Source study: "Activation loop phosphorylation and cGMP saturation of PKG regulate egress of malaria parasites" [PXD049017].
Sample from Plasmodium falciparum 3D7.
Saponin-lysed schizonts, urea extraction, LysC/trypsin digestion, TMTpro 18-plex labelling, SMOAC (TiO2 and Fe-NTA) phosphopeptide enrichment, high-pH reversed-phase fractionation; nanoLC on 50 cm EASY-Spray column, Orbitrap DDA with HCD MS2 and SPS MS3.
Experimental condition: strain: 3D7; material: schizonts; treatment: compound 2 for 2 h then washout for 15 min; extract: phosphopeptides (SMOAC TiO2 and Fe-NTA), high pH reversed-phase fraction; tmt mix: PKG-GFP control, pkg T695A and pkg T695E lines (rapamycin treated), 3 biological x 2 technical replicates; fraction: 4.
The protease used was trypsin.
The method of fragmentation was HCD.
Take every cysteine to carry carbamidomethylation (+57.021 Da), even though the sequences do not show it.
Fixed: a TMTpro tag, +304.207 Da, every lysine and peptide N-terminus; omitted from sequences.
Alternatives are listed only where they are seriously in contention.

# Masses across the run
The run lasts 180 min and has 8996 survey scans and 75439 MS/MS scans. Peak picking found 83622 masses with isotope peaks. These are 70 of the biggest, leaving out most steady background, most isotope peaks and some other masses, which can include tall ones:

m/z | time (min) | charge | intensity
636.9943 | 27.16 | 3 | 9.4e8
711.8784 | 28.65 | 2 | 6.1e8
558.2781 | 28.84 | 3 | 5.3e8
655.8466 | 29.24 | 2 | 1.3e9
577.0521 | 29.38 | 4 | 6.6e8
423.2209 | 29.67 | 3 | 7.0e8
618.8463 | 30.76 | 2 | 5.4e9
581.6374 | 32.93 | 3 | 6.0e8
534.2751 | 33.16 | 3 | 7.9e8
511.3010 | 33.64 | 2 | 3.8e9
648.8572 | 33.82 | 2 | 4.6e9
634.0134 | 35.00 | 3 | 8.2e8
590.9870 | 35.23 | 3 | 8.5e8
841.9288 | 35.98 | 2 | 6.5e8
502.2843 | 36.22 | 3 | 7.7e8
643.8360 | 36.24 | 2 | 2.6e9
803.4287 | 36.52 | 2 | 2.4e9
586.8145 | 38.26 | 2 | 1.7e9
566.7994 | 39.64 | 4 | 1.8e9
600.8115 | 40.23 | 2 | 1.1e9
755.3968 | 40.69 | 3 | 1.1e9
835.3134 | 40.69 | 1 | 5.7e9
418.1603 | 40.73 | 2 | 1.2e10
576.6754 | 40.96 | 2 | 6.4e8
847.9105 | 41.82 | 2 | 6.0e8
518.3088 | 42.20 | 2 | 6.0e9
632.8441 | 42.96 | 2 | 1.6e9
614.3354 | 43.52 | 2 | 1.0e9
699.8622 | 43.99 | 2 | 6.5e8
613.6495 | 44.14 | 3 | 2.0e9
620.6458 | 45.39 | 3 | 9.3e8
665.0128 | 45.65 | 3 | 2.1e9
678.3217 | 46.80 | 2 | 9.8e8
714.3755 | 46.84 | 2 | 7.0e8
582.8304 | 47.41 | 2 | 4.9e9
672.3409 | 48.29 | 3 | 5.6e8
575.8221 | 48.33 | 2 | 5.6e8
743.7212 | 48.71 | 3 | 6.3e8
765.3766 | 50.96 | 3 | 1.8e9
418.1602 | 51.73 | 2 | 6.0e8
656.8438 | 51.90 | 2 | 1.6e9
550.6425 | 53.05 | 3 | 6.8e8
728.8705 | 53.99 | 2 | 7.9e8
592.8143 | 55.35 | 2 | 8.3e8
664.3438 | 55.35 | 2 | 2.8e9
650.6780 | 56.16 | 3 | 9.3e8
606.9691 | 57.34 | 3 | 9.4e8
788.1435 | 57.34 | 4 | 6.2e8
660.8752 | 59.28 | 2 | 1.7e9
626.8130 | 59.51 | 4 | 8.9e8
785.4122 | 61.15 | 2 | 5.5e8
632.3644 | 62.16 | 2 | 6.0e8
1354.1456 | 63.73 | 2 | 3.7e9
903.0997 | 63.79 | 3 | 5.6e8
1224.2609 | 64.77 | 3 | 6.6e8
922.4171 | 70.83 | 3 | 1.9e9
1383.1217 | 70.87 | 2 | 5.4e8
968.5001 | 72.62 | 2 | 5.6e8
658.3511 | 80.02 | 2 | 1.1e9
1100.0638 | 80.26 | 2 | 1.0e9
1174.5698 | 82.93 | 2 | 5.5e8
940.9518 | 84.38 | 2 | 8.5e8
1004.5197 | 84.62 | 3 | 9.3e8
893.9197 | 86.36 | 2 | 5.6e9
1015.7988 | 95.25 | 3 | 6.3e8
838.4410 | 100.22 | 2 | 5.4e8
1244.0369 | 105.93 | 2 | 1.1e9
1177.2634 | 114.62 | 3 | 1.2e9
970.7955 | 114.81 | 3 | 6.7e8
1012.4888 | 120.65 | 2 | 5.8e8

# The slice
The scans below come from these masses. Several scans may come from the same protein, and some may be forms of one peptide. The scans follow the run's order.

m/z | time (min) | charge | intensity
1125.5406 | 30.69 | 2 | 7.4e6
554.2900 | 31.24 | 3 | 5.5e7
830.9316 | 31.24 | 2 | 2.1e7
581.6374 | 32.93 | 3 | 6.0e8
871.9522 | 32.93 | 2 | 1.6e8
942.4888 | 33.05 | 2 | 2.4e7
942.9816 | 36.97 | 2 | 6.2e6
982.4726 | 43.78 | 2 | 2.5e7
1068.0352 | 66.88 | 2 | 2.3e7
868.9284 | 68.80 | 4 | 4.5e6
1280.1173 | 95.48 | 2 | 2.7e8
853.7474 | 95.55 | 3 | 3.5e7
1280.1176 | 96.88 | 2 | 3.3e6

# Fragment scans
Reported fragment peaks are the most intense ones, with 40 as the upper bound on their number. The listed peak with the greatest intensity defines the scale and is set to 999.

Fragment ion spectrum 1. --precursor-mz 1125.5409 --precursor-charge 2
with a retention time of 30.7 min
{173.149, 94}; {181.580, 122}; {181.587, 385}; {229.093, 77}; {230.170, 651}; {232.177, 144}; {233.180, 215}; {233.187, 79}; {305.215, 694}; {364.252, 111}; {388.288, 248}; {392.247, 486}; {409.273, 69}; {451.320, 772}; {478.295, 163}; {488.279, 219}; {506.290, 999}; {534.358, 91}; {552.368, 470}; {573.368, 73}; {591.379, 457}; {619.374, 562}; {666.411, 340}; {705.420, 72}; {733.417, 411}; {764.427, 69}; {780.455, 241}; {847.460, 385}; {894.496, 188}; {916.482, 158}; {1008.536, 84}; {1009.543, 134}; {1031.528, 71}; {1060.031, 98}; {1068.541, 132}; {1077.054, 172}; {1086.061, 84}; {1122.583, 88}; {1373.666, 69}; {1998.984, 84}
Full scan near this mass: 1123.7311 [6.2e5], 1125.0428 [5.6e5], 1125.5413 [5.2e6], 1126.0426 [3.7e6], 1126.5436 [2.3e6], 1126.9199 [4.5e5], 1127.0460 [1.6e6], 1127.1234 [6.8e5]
Proposed peptide: SNINNS[Phospho]NNNNNNTK, secure
Source protein: Uncharacterized protein (PF3D7_1036900, A0A143ZYL5)
Ion assignments: 229.093 [int. NN], 305.215 [intact tag], 364.252 [a1], 392.247 [b1], 451.320 [y1], 478.295 [a2], 488.279 [b2-H2O], 506.290 [b2], 534.358 [y2-H2O], 552.368 [y2], 591.379 [a3], 619.374 [b3], 666.411 [y3], 705.420 [a4], 733.417 [b4], 780.455 [y4], 847.460 [b5], 894.496 [y5], 916.482 [b6-H3PO4], 1008.536 [y6], 1122.583 [y7]

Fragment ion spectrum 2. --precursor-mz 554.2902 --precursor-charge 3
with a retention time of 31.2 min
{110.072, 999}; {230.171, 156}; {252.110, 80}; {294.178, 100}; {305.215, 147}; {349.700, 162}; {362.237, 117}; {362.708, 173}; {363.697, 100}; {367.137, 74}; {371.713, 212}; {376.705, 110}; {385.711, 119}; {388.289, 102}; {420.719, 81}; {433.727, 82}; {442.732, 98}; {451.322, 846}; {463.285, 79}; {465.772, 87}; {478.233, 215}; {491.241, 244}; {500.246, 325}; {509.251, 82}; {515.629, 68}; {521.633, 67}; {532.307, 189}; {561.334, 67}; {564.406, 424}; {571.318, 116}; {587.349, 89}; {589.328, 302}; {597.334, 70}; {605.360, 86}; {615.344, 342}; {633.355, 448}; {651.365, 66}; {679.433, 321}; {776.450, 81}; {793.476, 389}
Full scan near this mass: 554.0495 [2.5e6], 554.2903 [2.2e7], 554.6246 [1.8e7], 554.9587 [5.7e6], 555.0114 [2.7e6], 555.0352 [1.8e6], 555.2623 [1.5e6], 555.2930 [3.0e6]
Proposed peptide: GTS[Phospho]THNDIK, probable / GTST[Phospho]HNDIK, outside chance
Same sequence; the site is what is uncertain.
Source protein: Uncharacterized protein (PF3D7_1036900, A0A143ZYL5)
Ion assignments for the leading candidate: 110.072 [immonium H], 252.110 [int. HN], 305.215 [intact tag], 362.237 [b1], 367.137 [int. HND], 385.711 [b5-H3PO4++], 442.732 [b6-H3PO4++], 451.322 [y1], 463.285 [b2], 465.772 [y5++], 500.246 [b7-H3PO4++], 521.633 [prec-H3PO4+++], 532.307 [b3-H3PO4], 564.406 [y2], 633.355 [b4-H3PO4], 679.433 [y3], 776.450 [y4-NH3], 793.476 [y4]

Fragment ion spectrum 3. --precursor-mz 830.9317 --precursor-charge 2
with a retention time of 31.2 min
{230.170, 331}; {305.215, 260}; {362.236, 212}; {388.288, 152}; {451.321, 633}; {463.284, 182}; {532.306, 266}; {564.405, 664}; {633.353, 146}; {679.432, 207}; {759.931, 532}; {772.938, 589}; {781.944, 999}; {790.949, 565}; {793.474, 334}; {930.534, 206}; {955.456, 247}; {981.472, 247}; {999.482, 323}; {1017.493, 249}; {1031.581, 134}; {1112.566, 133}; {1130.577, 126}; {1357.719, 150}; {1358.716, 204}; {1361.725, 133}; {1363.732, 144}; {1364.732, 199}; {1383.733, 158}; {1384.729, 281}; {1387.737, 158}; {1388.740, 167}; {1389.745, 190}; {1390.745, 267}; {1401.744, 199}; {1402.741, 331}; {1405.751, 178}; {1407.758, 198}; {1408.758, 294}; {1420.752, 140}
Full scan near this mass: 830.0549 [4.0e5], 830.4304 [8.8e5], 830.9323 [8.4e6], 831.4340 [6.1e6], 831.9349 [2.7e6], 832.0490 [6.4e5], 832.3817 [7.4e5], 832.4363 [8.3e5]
Same neutral mass as scan 2, at another charge and at about the same time. The peaks in common include scan 2's b1, b2, y1, y2, y3 and y4.
Proposed peptide: GTS[Phospho]THNDIK, probable
Source protein: Uncharacterized protein (PF3D7_1036900, A0A143ZYL5)
Ion assignments: 305.215 [intact tag], 362.236 [b1], 451.321 [y1], 463.284 [b2], 532.306 [b3-H3PO4], 564.405 [y2], 633.353 [b4-H3PO4], 679.432 [y3], 781.944 [prec-H3PO4++], 793.474 [y4], 930.534 [y5], 999.482 [b7-H3PO4], 1031.581 [y6], 1112.566 [b8-H3PO4]

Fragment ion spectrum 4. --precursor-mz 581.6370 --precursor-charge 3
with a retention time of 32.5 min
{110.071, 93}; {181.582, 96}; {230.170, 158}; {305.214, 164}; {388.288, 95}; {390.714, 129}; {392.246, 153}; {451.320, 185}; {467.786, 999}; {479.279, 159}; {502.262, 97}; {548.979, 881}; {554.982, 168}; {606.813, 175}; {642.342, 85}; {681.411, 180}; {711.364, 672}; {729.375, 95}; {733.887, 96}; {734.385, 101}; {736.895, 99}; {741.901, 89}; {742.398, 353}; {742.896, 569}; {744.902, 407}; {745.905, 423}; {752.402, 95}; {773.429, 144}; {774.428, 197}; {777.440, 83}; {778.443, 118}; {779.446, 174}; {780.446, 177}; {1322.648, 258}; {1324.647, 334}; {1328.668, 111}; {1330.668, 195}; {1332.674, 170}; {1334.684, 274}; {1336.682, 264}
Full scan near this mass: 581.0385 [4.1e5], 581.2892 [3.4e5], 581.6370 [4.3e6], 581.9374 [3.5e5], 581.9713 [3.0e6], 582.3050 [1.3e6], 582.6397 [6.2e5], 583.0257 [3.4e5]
Proposed peptide: SSYS[Phospho]PRTEK, secure
Source protein: Uncharacterized protein (PF3D7_1036900, A0A143ZYL5)
Ion assignments: 305.214 [intact tag], 392.246 [b1], 451.320 [y1], 467.786 [y5++], 479.279 [b2], 548.979 [prec-H3PO4+++], 642.342 [b3], 681.411 [y3], 711.364 [b4-H3PO4]

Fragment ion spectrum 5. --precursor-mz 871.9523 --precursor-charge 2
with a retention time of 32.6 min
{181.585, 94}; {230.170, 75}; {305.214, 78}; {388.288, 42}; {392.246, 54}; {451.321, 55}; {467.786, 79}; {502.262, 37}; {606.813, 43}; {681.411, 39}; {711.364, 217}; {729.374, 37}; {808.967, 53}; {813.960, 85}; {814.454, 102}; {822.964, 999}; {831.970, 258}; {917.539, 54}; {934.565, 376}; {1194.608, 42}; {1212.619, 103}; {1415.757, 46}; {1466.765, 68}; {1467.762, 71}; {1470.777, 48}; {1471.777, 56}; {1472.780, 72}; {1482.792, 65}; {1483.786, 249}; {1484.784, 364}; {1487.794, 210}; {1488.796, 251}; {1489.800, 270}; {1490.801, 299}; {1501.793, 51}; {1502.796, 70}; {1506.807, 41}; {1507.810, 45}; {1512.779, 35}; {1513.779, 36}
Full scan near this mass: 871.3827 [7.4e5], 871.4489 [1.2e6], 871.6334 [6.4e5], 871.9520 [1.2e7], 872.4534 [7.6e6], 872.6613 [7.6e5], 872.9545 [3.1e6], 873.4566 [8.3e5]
The same neutral mass as scan 4, in a different charge state and at about the same time. Shared peaks include that scan's b1, y1, y3 and y5++.
Proposed peptide: SSYS[Phospho]PRTEK, probable / SS[Phospho]YSPRTEK, outside chance
Same sequence; the site is what is uncertain.
Source protein: Uncharacterized protein (PF3D7_1036900, A0A143ZYL5)
Ion assignments for the leading candidate: 305.214 [intact tag], 392.246 [b1], 451.321 [y1], 467.786 [y5++], 681.411 [y3], 711.364 [b4-H3PO4], 822.964 [prec-H3PO4++], 917.539 [y5-NH3], 934.565 [y5], 1194.608 [b8-H3PO4]

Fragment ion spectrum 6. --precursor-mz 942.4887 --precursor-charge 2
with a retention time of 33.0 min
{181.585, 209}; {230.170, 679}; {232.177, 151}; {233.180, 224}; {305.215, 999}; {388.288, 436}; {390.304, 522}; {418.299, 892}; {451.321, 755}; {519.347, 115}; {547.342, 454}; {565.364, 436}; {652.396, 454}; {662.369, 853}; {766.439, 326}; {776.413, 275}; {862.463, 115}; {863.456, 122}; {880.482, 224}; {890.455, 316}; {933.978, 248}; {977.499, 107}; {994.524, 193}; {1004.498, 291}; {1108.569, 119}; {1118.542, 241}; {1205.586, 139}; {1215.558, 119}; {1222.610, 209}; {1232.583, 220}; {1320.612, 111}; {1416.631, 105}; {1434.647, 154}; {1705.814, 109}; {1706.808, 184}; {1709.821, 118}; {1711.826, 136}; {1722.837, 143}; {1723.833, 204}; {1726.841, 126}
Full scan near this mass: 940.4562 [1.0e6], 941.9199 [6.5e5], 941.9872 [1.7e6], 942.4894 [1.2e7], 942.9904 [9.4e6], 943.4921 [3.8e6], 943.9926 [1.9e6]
Proposed peptide: LEDNNNNNSNK, secure
Source protein: Uncharacterized protein (PF3D7_1036900, A0A143ZYL5)
Ion assignments: 305.215 [intact tag], 390.304 [a1], 418.299 [b1], 451.321 [y1], 519.347 [a2], 547.342 [b2], 565.364 [y2], 652.396 [y3], 662.369 [b3], 766.439 [y4], 776.413 [b4], 862.463 [a5], 863.456 [y5-NH3], 880.482 [y5], 890.455 [b5], 933.978 [prec-NH3++], 977.499 [y6-NH3], 994.524 [y6], 1004.498 [b6], 1108.569 [y7], 1118.542 [b7], 1205.586 [y8-NH3], 1215.558 [b8-NH3], 1222.610 [y8], 1232.583 [b8], 1320.612 [y9-NH3], 1416.631 [b10-NH3]

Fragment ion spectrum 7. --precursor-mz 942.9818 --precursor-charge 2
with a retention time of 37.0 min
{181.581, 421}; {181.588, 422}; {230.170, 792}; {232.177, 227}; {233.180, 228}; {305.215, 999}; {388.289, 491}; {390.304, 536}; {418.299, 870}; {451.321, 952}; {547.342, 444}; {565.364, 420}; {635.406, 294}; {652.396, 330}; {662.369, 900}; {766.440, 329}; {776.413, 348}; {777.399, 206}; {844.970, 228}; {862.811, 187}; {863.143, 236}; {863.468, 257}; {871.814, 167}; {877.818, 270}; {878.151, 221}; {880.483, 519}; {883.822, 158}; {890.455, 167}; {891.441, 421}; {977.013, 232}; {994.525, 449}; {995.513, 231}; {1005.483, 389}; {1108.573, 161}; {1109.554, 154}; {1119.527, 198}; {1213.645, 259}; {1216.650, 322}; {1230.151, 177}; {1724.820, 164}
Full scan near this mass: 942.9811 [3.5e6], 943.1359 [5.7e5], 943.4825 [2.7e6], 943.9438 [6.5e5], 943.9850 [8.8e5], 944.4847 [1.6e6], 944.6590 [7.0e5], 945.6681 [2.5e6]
Relative to scan 6, the neutral mass is about 0.99 Da heavier. Shared peaks include that scan's b3, b4, b5, y1, y2, y3, y4 and y5. Shifted by that mass: scan 6's b6 to 1005.483, b7 to 1119.527, y6 to 995.513, y7 to 1109.554.
Proposed peptide: LEDNNN[Deamidated]NNSNK, uncertain / LEDNN[Deamidated]NNNSNK, outside chance
Same sequence; the site is what is uncertain.
Source protein: Uncharacterized protein (PF3D7_1036900, A0A143ZYL5)
Ion assignments for the leading candidate: 305.215 [intact tag], 390.304 [a1], 418.299 [b1], 451.321 [y1], 547.342 [b2], 565.364 [y2], 652.396 [y3], 662.369 [b3], 766.440 [y4], 776.413 [b4], 880.483 [y5], 890.455 [b5], 995.513 [y6], 1005.483 [b6], 1109.554 [y7], 1119.527 [b7]

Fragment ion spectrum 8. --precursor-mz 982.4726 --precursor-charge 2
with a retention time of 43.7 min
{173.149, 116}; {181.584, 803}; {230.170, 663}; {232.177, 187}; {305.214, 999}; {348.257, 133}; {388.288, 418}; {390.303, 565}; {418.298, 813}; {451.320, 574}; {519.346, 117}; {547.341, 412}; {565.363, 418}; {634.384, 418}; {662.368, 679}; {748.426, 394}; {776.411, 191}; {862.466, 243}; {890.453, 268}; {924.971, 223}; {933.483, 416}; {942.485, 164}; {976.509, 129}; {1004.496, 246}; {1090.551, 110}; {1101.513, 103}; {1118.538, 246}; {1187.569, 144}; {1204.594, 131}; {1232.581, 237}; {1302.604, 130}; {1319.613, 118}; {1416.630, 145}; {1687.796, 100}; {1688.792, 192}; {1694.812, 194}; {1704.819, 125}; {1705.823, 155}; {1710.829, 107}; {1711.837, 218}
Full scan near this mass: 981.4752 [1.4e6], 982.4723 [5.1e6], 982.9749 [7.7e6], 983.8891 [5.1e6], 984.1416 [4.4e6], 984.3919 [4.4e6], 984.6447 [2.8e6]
Against scan 6, the neutral mass is about 79.97 Da heavier. Recurring here: that scan's b3, b4, b5, b6, b7, b8, y1 and y2.
Proposed peptide: LEDNNNNNS[Phospho]NK, secure
Source protein: Uncharacterized protein (PF3D7_1036900, A0A143ZYL5)
Ion assignments: 305.214 [intact tag], 390.303 [a1], 418.298 [b1], 451.320 [y1], 519.346 [a2], 547.341 [b2], 565.363 [y2], 662.368 [b3], 748.426 [y4-H3PO4], 776.411 [b4], 862.466 [y5-H3PO4], 890.453 [b5], 933.483 [prec-H3PO4++], 976.509 [y6-H3PO4], 1004.496 [b6], 1090.551 [y7-H3PO4], 1101.513 [b7-NH3], 1118.538 [b7], 1204.594 [y8-H3PO4], 1232.581 [b8]

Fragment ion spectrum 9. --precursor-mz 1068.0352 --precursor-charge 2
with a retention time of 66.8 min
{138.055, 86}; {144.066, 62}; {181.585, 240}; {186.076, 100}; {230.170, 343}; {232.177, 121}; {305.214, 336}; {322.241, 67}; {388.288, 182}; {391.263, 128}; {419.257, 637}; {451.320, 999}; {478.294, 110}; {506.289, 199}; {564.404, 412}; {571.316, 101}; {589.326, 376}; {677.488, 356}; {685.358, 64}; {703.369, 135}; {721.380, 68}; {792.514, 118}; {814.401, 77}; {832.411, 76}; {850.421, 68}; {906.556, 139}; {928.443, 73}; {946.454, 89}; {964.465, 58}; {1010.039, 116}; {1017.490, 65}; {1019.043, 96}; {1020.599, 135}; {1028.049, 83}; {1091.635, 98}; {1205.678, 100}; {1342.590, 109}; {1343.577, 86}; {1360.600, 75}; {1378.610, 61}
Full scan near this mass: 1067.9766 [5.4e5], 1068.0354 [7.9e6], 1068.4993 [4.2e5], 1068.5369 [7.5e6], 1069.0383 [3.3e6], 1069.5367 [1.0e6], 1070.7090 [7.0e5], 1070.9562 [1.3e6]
Proposed peptide: NST[Phospho]NENANNDLLK, secure
Source protein: Uncharacterized protein (PF3D7_1036900, A0A143ZYL5)
Ion assignments: 305.214 [intact tag], 391.263 [a1], 419.257 [b1], 451.320 [y1], 478.294 [a2], 506.289 [b2], 564.404 [y2], 589.326 [b3-H3PO4], 677.488 [y3], 703.369 [b4-H3PO4], 792.514 [y4], 832.411 [b5-H3PO4], 906.556 [y5], 946.454 [b6-H3PO4], 1017.490 [b7-H3PO4], 1019.043 [prec-H3PO4++], 1020.599 [y6], 1091.635 [y7], 1205.678 [y8], 1360.600 [b10-H3PO4]

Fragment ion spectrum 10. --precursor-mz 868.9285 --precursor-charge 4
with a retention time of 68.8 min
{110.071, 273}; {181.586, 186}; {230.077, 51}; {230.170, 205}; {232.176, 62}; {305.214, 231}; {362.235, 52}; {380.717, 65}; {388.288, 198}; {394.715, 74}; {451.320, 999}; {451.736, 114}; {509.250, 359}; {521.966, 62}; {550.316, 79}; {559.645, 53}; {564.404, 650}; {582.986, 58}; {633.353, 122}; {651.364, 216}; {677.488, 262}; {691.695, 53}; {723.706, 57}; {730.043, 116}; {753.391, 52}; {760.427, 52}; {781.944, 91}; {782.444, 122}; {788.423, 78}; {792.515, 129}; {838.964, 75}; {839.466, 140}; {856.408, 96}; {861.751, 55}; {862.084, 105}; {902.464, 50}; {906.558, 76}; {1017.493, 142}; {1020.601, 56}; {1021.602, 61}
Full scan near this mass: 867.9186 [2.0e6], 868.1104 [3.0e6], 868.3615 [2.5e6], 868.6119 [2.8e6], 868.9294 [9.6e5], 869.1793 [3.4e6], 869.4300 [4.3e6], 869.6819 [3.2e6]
Against scan 9, the neutral mass is about 1337.63 Da heavier. Shared peaks include that scan's y1, y2, y3, y4, y5 and y6.
Proposed peptide: GTSTHNDIKNS[Phospho]T[Phospho]NENANNDLLK, secure
Source protein: Uncharacterized protein (PF3D7_1036900, A0A143ZYL5)
Ion assignments: 110.071 [immonium H], 230.077 [int. ND], 305.214 [intact tag], 362.235 [b1], 394.715 [b5++], 451.320 [y1], 451.736 [b6++], 509.250 [b7++], 550.316 [b3], 559.645 [b10+++], 564.404 [y2], 633.353 [b4-H2O], 651.364 [b4], 677.488 [y3], 760.427 [a5], 781.944 [b9++], 782.444 [b9++ 13C], 788.423 [b5], 792.515 [y4], 838.964 [b10++], 839.466 [b10++ 13C], 902.464 [b6], 906.558 [y5], 1017.493 [b7], 1020.601 [y6], 1021.602 [y6 13C]

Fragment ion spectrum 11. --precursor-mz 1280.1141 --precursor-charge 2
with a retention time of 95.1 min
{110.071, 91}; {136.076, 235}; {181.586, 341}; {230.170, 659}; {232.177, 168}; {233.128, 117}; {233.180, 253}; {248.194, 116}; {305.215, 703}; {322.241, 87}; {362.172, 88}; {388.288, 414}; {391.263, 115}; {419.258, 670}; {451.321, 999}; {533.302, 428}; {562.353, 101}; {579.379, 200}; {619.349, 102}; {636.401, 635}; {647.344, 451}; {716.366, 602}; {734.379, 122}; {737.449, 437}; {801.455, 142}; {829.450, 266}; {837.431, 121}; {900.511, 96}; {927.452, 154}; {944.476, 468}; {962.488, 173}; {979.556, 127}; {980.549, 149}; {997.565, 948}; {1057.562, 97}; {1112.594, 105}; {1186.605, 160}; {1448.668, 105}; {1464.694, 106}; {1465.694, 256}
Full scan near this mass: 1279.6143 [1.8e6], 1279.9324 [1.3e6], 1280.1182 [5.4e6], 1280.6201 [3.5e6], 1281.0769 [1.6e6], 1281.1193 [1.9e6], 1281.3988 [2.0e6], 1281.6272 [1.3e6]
Proposed peptide: NNNS[Phospho]IDLEYDPYTGQK, secure
Source protein: Uncharacterized protein (PF3D7_1036900, A0A143ZYL5)
Ion assignments: 136.076 [immonium Y], 305.215 [intact tag], 362.172 [int. PYT], 391.263 [a1], 419.258 [b1], 451.321 [y1], 533.302 [b2], 562.353 [y2-NH3], 579.379 [y2], 619.349 [a3], 636.401 [y3], 647.344 [b3], 716.366 [b4-H3PO4], 737.449 [y4], 829.450 [b5-H3PO4], 900.511 [y5], 944.476 [b6-H3PO4], 979.556 [y6-H2O], 997.565 [y6], 1057.562 [b7-H3PO4], 1112.594 [y7], 1186.605 [b8-H3PO4], 1464.694 [b10-H3PO4]

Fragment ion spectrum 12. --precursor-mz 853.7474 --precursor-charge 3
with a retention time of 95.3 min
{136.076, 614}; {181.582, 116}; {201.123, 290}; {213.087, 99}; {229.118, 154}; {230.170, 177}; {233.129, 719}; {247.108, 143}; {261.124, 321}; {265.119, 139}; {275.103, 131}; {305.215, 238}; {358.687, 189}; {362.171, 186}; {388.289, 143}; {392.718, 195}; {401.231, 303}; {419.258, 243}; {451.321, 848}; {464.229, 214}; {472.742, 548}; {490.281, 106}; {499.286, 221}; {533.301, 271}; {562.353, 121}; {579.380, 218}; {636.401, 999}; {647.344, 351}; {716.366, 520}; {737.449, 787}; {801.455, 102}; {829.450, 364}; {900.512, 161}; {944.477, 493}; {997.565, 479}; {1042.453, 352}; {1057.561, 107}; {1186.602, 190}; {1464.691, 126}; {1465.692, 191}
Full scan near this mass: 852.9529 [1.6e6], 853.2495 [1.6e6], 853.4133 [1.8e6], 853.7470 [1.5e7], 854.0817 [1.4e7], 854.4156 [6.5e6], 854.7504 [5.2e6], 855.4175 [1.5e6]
Same neutral mass as scan 11, at another charge and at about the same time. The peaks in common include scan 11's b2, b3, y1, y2, y3, y4, y5 and y6.
Proposed peptide: NNNS[Phospho]IDLEYDPYTGQK, secure
Source protein: Uncharacterized protein (PF3D7_1036900, A0A143ZYL5)
Ion assignments: 136.076 [immonium Y], 201.123 [int. ID-CO], 213.087 [int. DP], 229.118 [int. ID], 233.129 [int. PY-CO], 247.108 [int. YT-H2O], 261.124 [int. PY], 265.119 [int. YT], 305.215 [intact tag], 362.171 [int. PYT], 419.258 [b1], 451.321 [y1], 490.281 [y6-H2O++], 499.286 [y6++], 533.301 [b2], 562.353 [y2-NH3], 579.380 [y2], 636.401 [y3], 647.344 [b3], 716.366 [b4-H3PO4], 737.449 [y4], 829.450 [b5-H3PO4], 900.512 [y5], 944.477 [b6-H3PO4], 997.565 [y6], 1042.453 [b6], 1057.561 [b7-H3PO4], 1186.602 [b8-H3PO4], 1464.691 [b10-H3PO4], 1465.692 [b10-H3PO4 13C]

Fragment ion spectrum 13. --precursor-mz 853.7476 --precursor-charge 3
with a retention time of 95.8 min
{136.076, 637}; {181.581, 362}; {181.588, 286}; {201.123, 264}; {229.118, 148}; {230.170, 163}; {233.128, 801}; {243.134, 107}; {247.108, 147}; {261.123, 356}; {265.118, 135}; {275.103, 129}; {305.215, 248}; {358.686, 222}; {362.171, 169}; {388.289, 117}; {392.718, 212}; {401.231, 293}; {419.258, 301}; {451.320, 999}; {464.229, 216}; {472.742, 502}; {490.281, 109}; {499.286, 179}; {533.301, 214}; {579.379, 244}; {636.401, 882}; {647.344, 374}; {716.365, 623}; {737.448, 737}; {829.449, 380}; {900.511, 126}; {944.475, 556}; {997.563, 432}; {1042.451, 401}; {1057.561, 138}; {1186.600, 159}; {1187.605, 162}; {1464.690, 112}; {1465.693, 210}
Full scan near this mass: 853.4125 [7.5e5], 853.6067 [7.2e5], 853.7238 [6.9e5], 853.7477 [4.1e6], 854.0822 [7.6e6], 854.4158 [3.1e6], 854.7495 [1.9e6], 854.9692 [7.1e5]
Same precursor as scan 12 and at about the same time. Recurring here: scan 12's b6, y1, y2, y3, y4, y5, y6 and y6++.
Proposed peptide: NNNS[Phospho]IDLEYDPYTGQK, secure
Source protein: Uncharacterized protein (PF3D7_1036900, A0A143ZYL5)
Ion assignments: 136.076 [immonium Y], 201.123 [int. ID-CO], 229.118 [int. ID], 233.128 [int. PY-CO], 243.134 [int. LE], 247.108 [int. YT-H2O], 261.123 [int. PY], 265.118 [int. YT], 305.215 [intact tag], 362.171 [int. PYT], 419.258 [b1], 451.320 [y1], 490.281 [y6-H2O++], 499.286 [y6++], 533.301 [b2], 579.379 [y2], 636.401 [y3], 647.344 [b3], 716.365 [b4-H3PO4], 737.448 [y4], 829.449 [b5-H3PO4], 900.511 [y5], 944.475 [b6-H3PO4], 997.563 [y6], 1042.451 [b6], 1057.561 [b7-H3PO4], 1186.600 [b8-H3PO4], 1187.605 [b8-H3PO4 13C], 1464.690 [b10-H3PO4]

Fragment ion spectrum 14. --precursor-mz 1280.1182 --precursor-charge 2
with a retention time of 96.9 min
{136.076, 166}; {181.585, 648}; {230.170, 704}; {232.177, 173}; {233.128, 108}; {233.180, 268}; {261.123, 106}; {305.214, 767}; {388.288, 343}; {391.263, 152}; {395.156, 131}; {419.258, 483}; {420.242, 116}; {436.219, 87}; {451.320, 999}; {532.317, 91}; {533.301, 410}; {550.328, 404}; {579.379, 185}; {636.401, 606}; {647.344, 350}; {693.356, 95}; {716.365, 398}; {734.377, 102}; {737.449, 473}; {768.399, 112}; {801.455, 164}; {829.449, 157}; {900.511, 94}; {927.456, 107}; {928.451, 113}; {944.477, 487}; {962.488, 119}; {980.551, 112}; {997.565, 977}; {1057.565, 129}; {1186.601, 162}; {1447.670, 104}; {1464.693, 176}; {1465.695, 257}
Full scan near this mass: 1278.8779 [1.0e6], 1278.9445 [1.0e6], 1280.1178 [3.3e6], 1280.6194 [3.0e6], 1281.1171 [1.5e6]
Same neutral mass as scan 13, in a different charge state. Shared peaks include scan 13's b2, b3, y1, y2, y3, y4, y5 and y6.
Proposed peptide: NNNS[Phospho]IDLEYDPYTGQK, secure
Source protein: Uncharacterized protein (PF3D7_1036900, A0A143ZYL5)
Ion assignments: 136.076 [immonium Y], 233.128 [int. PY-CO], 261.123 [int. PY], 305.214 [intact tag], 391.263 [a1], 419.258 [b1], 451.320 [y1], 533.301 [b2], 579.379 [y2], 636.401 [y3], 647.344 [b3], 716.365 [b4-H3PO4], 737.449 [y4], 829.449 [b5-H3PO4], 900.511 [y5], 944.477 [b6-H3PO4], 997.565 [y6], 1057.565 [b7-H3PO4], 1186.601 [b8-H3PO4], 1464.693 [b10-H3PO4], 1465.695 [b10-H3PO4 13C]

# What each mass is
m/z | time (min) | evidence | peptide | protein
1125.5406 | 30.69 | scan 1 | SNINNS[Phospho]NNNNNNTK | Uncharacterized protein (A0A143ZYL5)
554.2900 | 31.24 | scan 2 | GTS[Phospho]THNDIK (site uncertain) | Uncharacterized protein (A0A143ZYL5)
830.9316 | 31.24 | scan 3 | GTS[Phospho]THNDIK | Uncharacterized protein (A0A143ZYL5)
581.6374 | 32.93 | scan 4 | SSYS[Phospho]PRTEK | Uncharacterized protein (A0A143ZYL5)
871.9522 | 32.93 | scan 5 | SSYS[Phospho]PRTEK (site uncertain) | Uncharacterized protein (A0A143ZYL5)
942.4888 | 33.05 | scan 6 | LEDNNNNNSNK | Uncharacterized protein (A0A143ZYL5)
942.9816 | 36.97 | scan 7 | LEDNNN[Deamidated]NNSNK (site uncertain) | Uncharacterized protein (A0A143ZYL5)
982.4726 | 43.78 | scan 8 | LEDNNNNNS[Phospho]NK | Uncharacterized protein (A0A143ZYL5)
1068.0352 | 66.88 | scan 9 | NST[Phospho]NENANNDLLK | Uncharacterized protein (A0A143ZYL5)
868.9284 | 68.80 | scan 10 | GTSTHNDIKNS[Phospho]T[Phospho]NENANNDLLK | Uncharacterized protein (A0A143ZYL5)
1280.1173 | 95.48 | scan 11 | NNNS[Phospho]IDLEYDPYTGQK | Uncharacterized protein (A0A143ZYL5)
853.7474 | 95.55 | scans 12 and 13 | NNNS[Phospho]IDLEYDPYTGQK | Uncharacterized protein (A0A143ZYL5)
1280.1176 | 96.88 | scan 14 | NNNS[Phospho]IDLEYDPYTGQK | Uncharacterized protein (A0A143ZYL5)

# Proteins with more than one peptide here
- Scans 1, 2, 3, 4, 5, 6, 7, 8, 9, 10, 11, 12, 13 and 14: 7 peptides of Uncharacterized protein (PF3D7_1036900, A0A143ZYL5). These scans cover residues 34-42, 146-159, 254-275, 384-394 and 517-532 of its 1681 residues.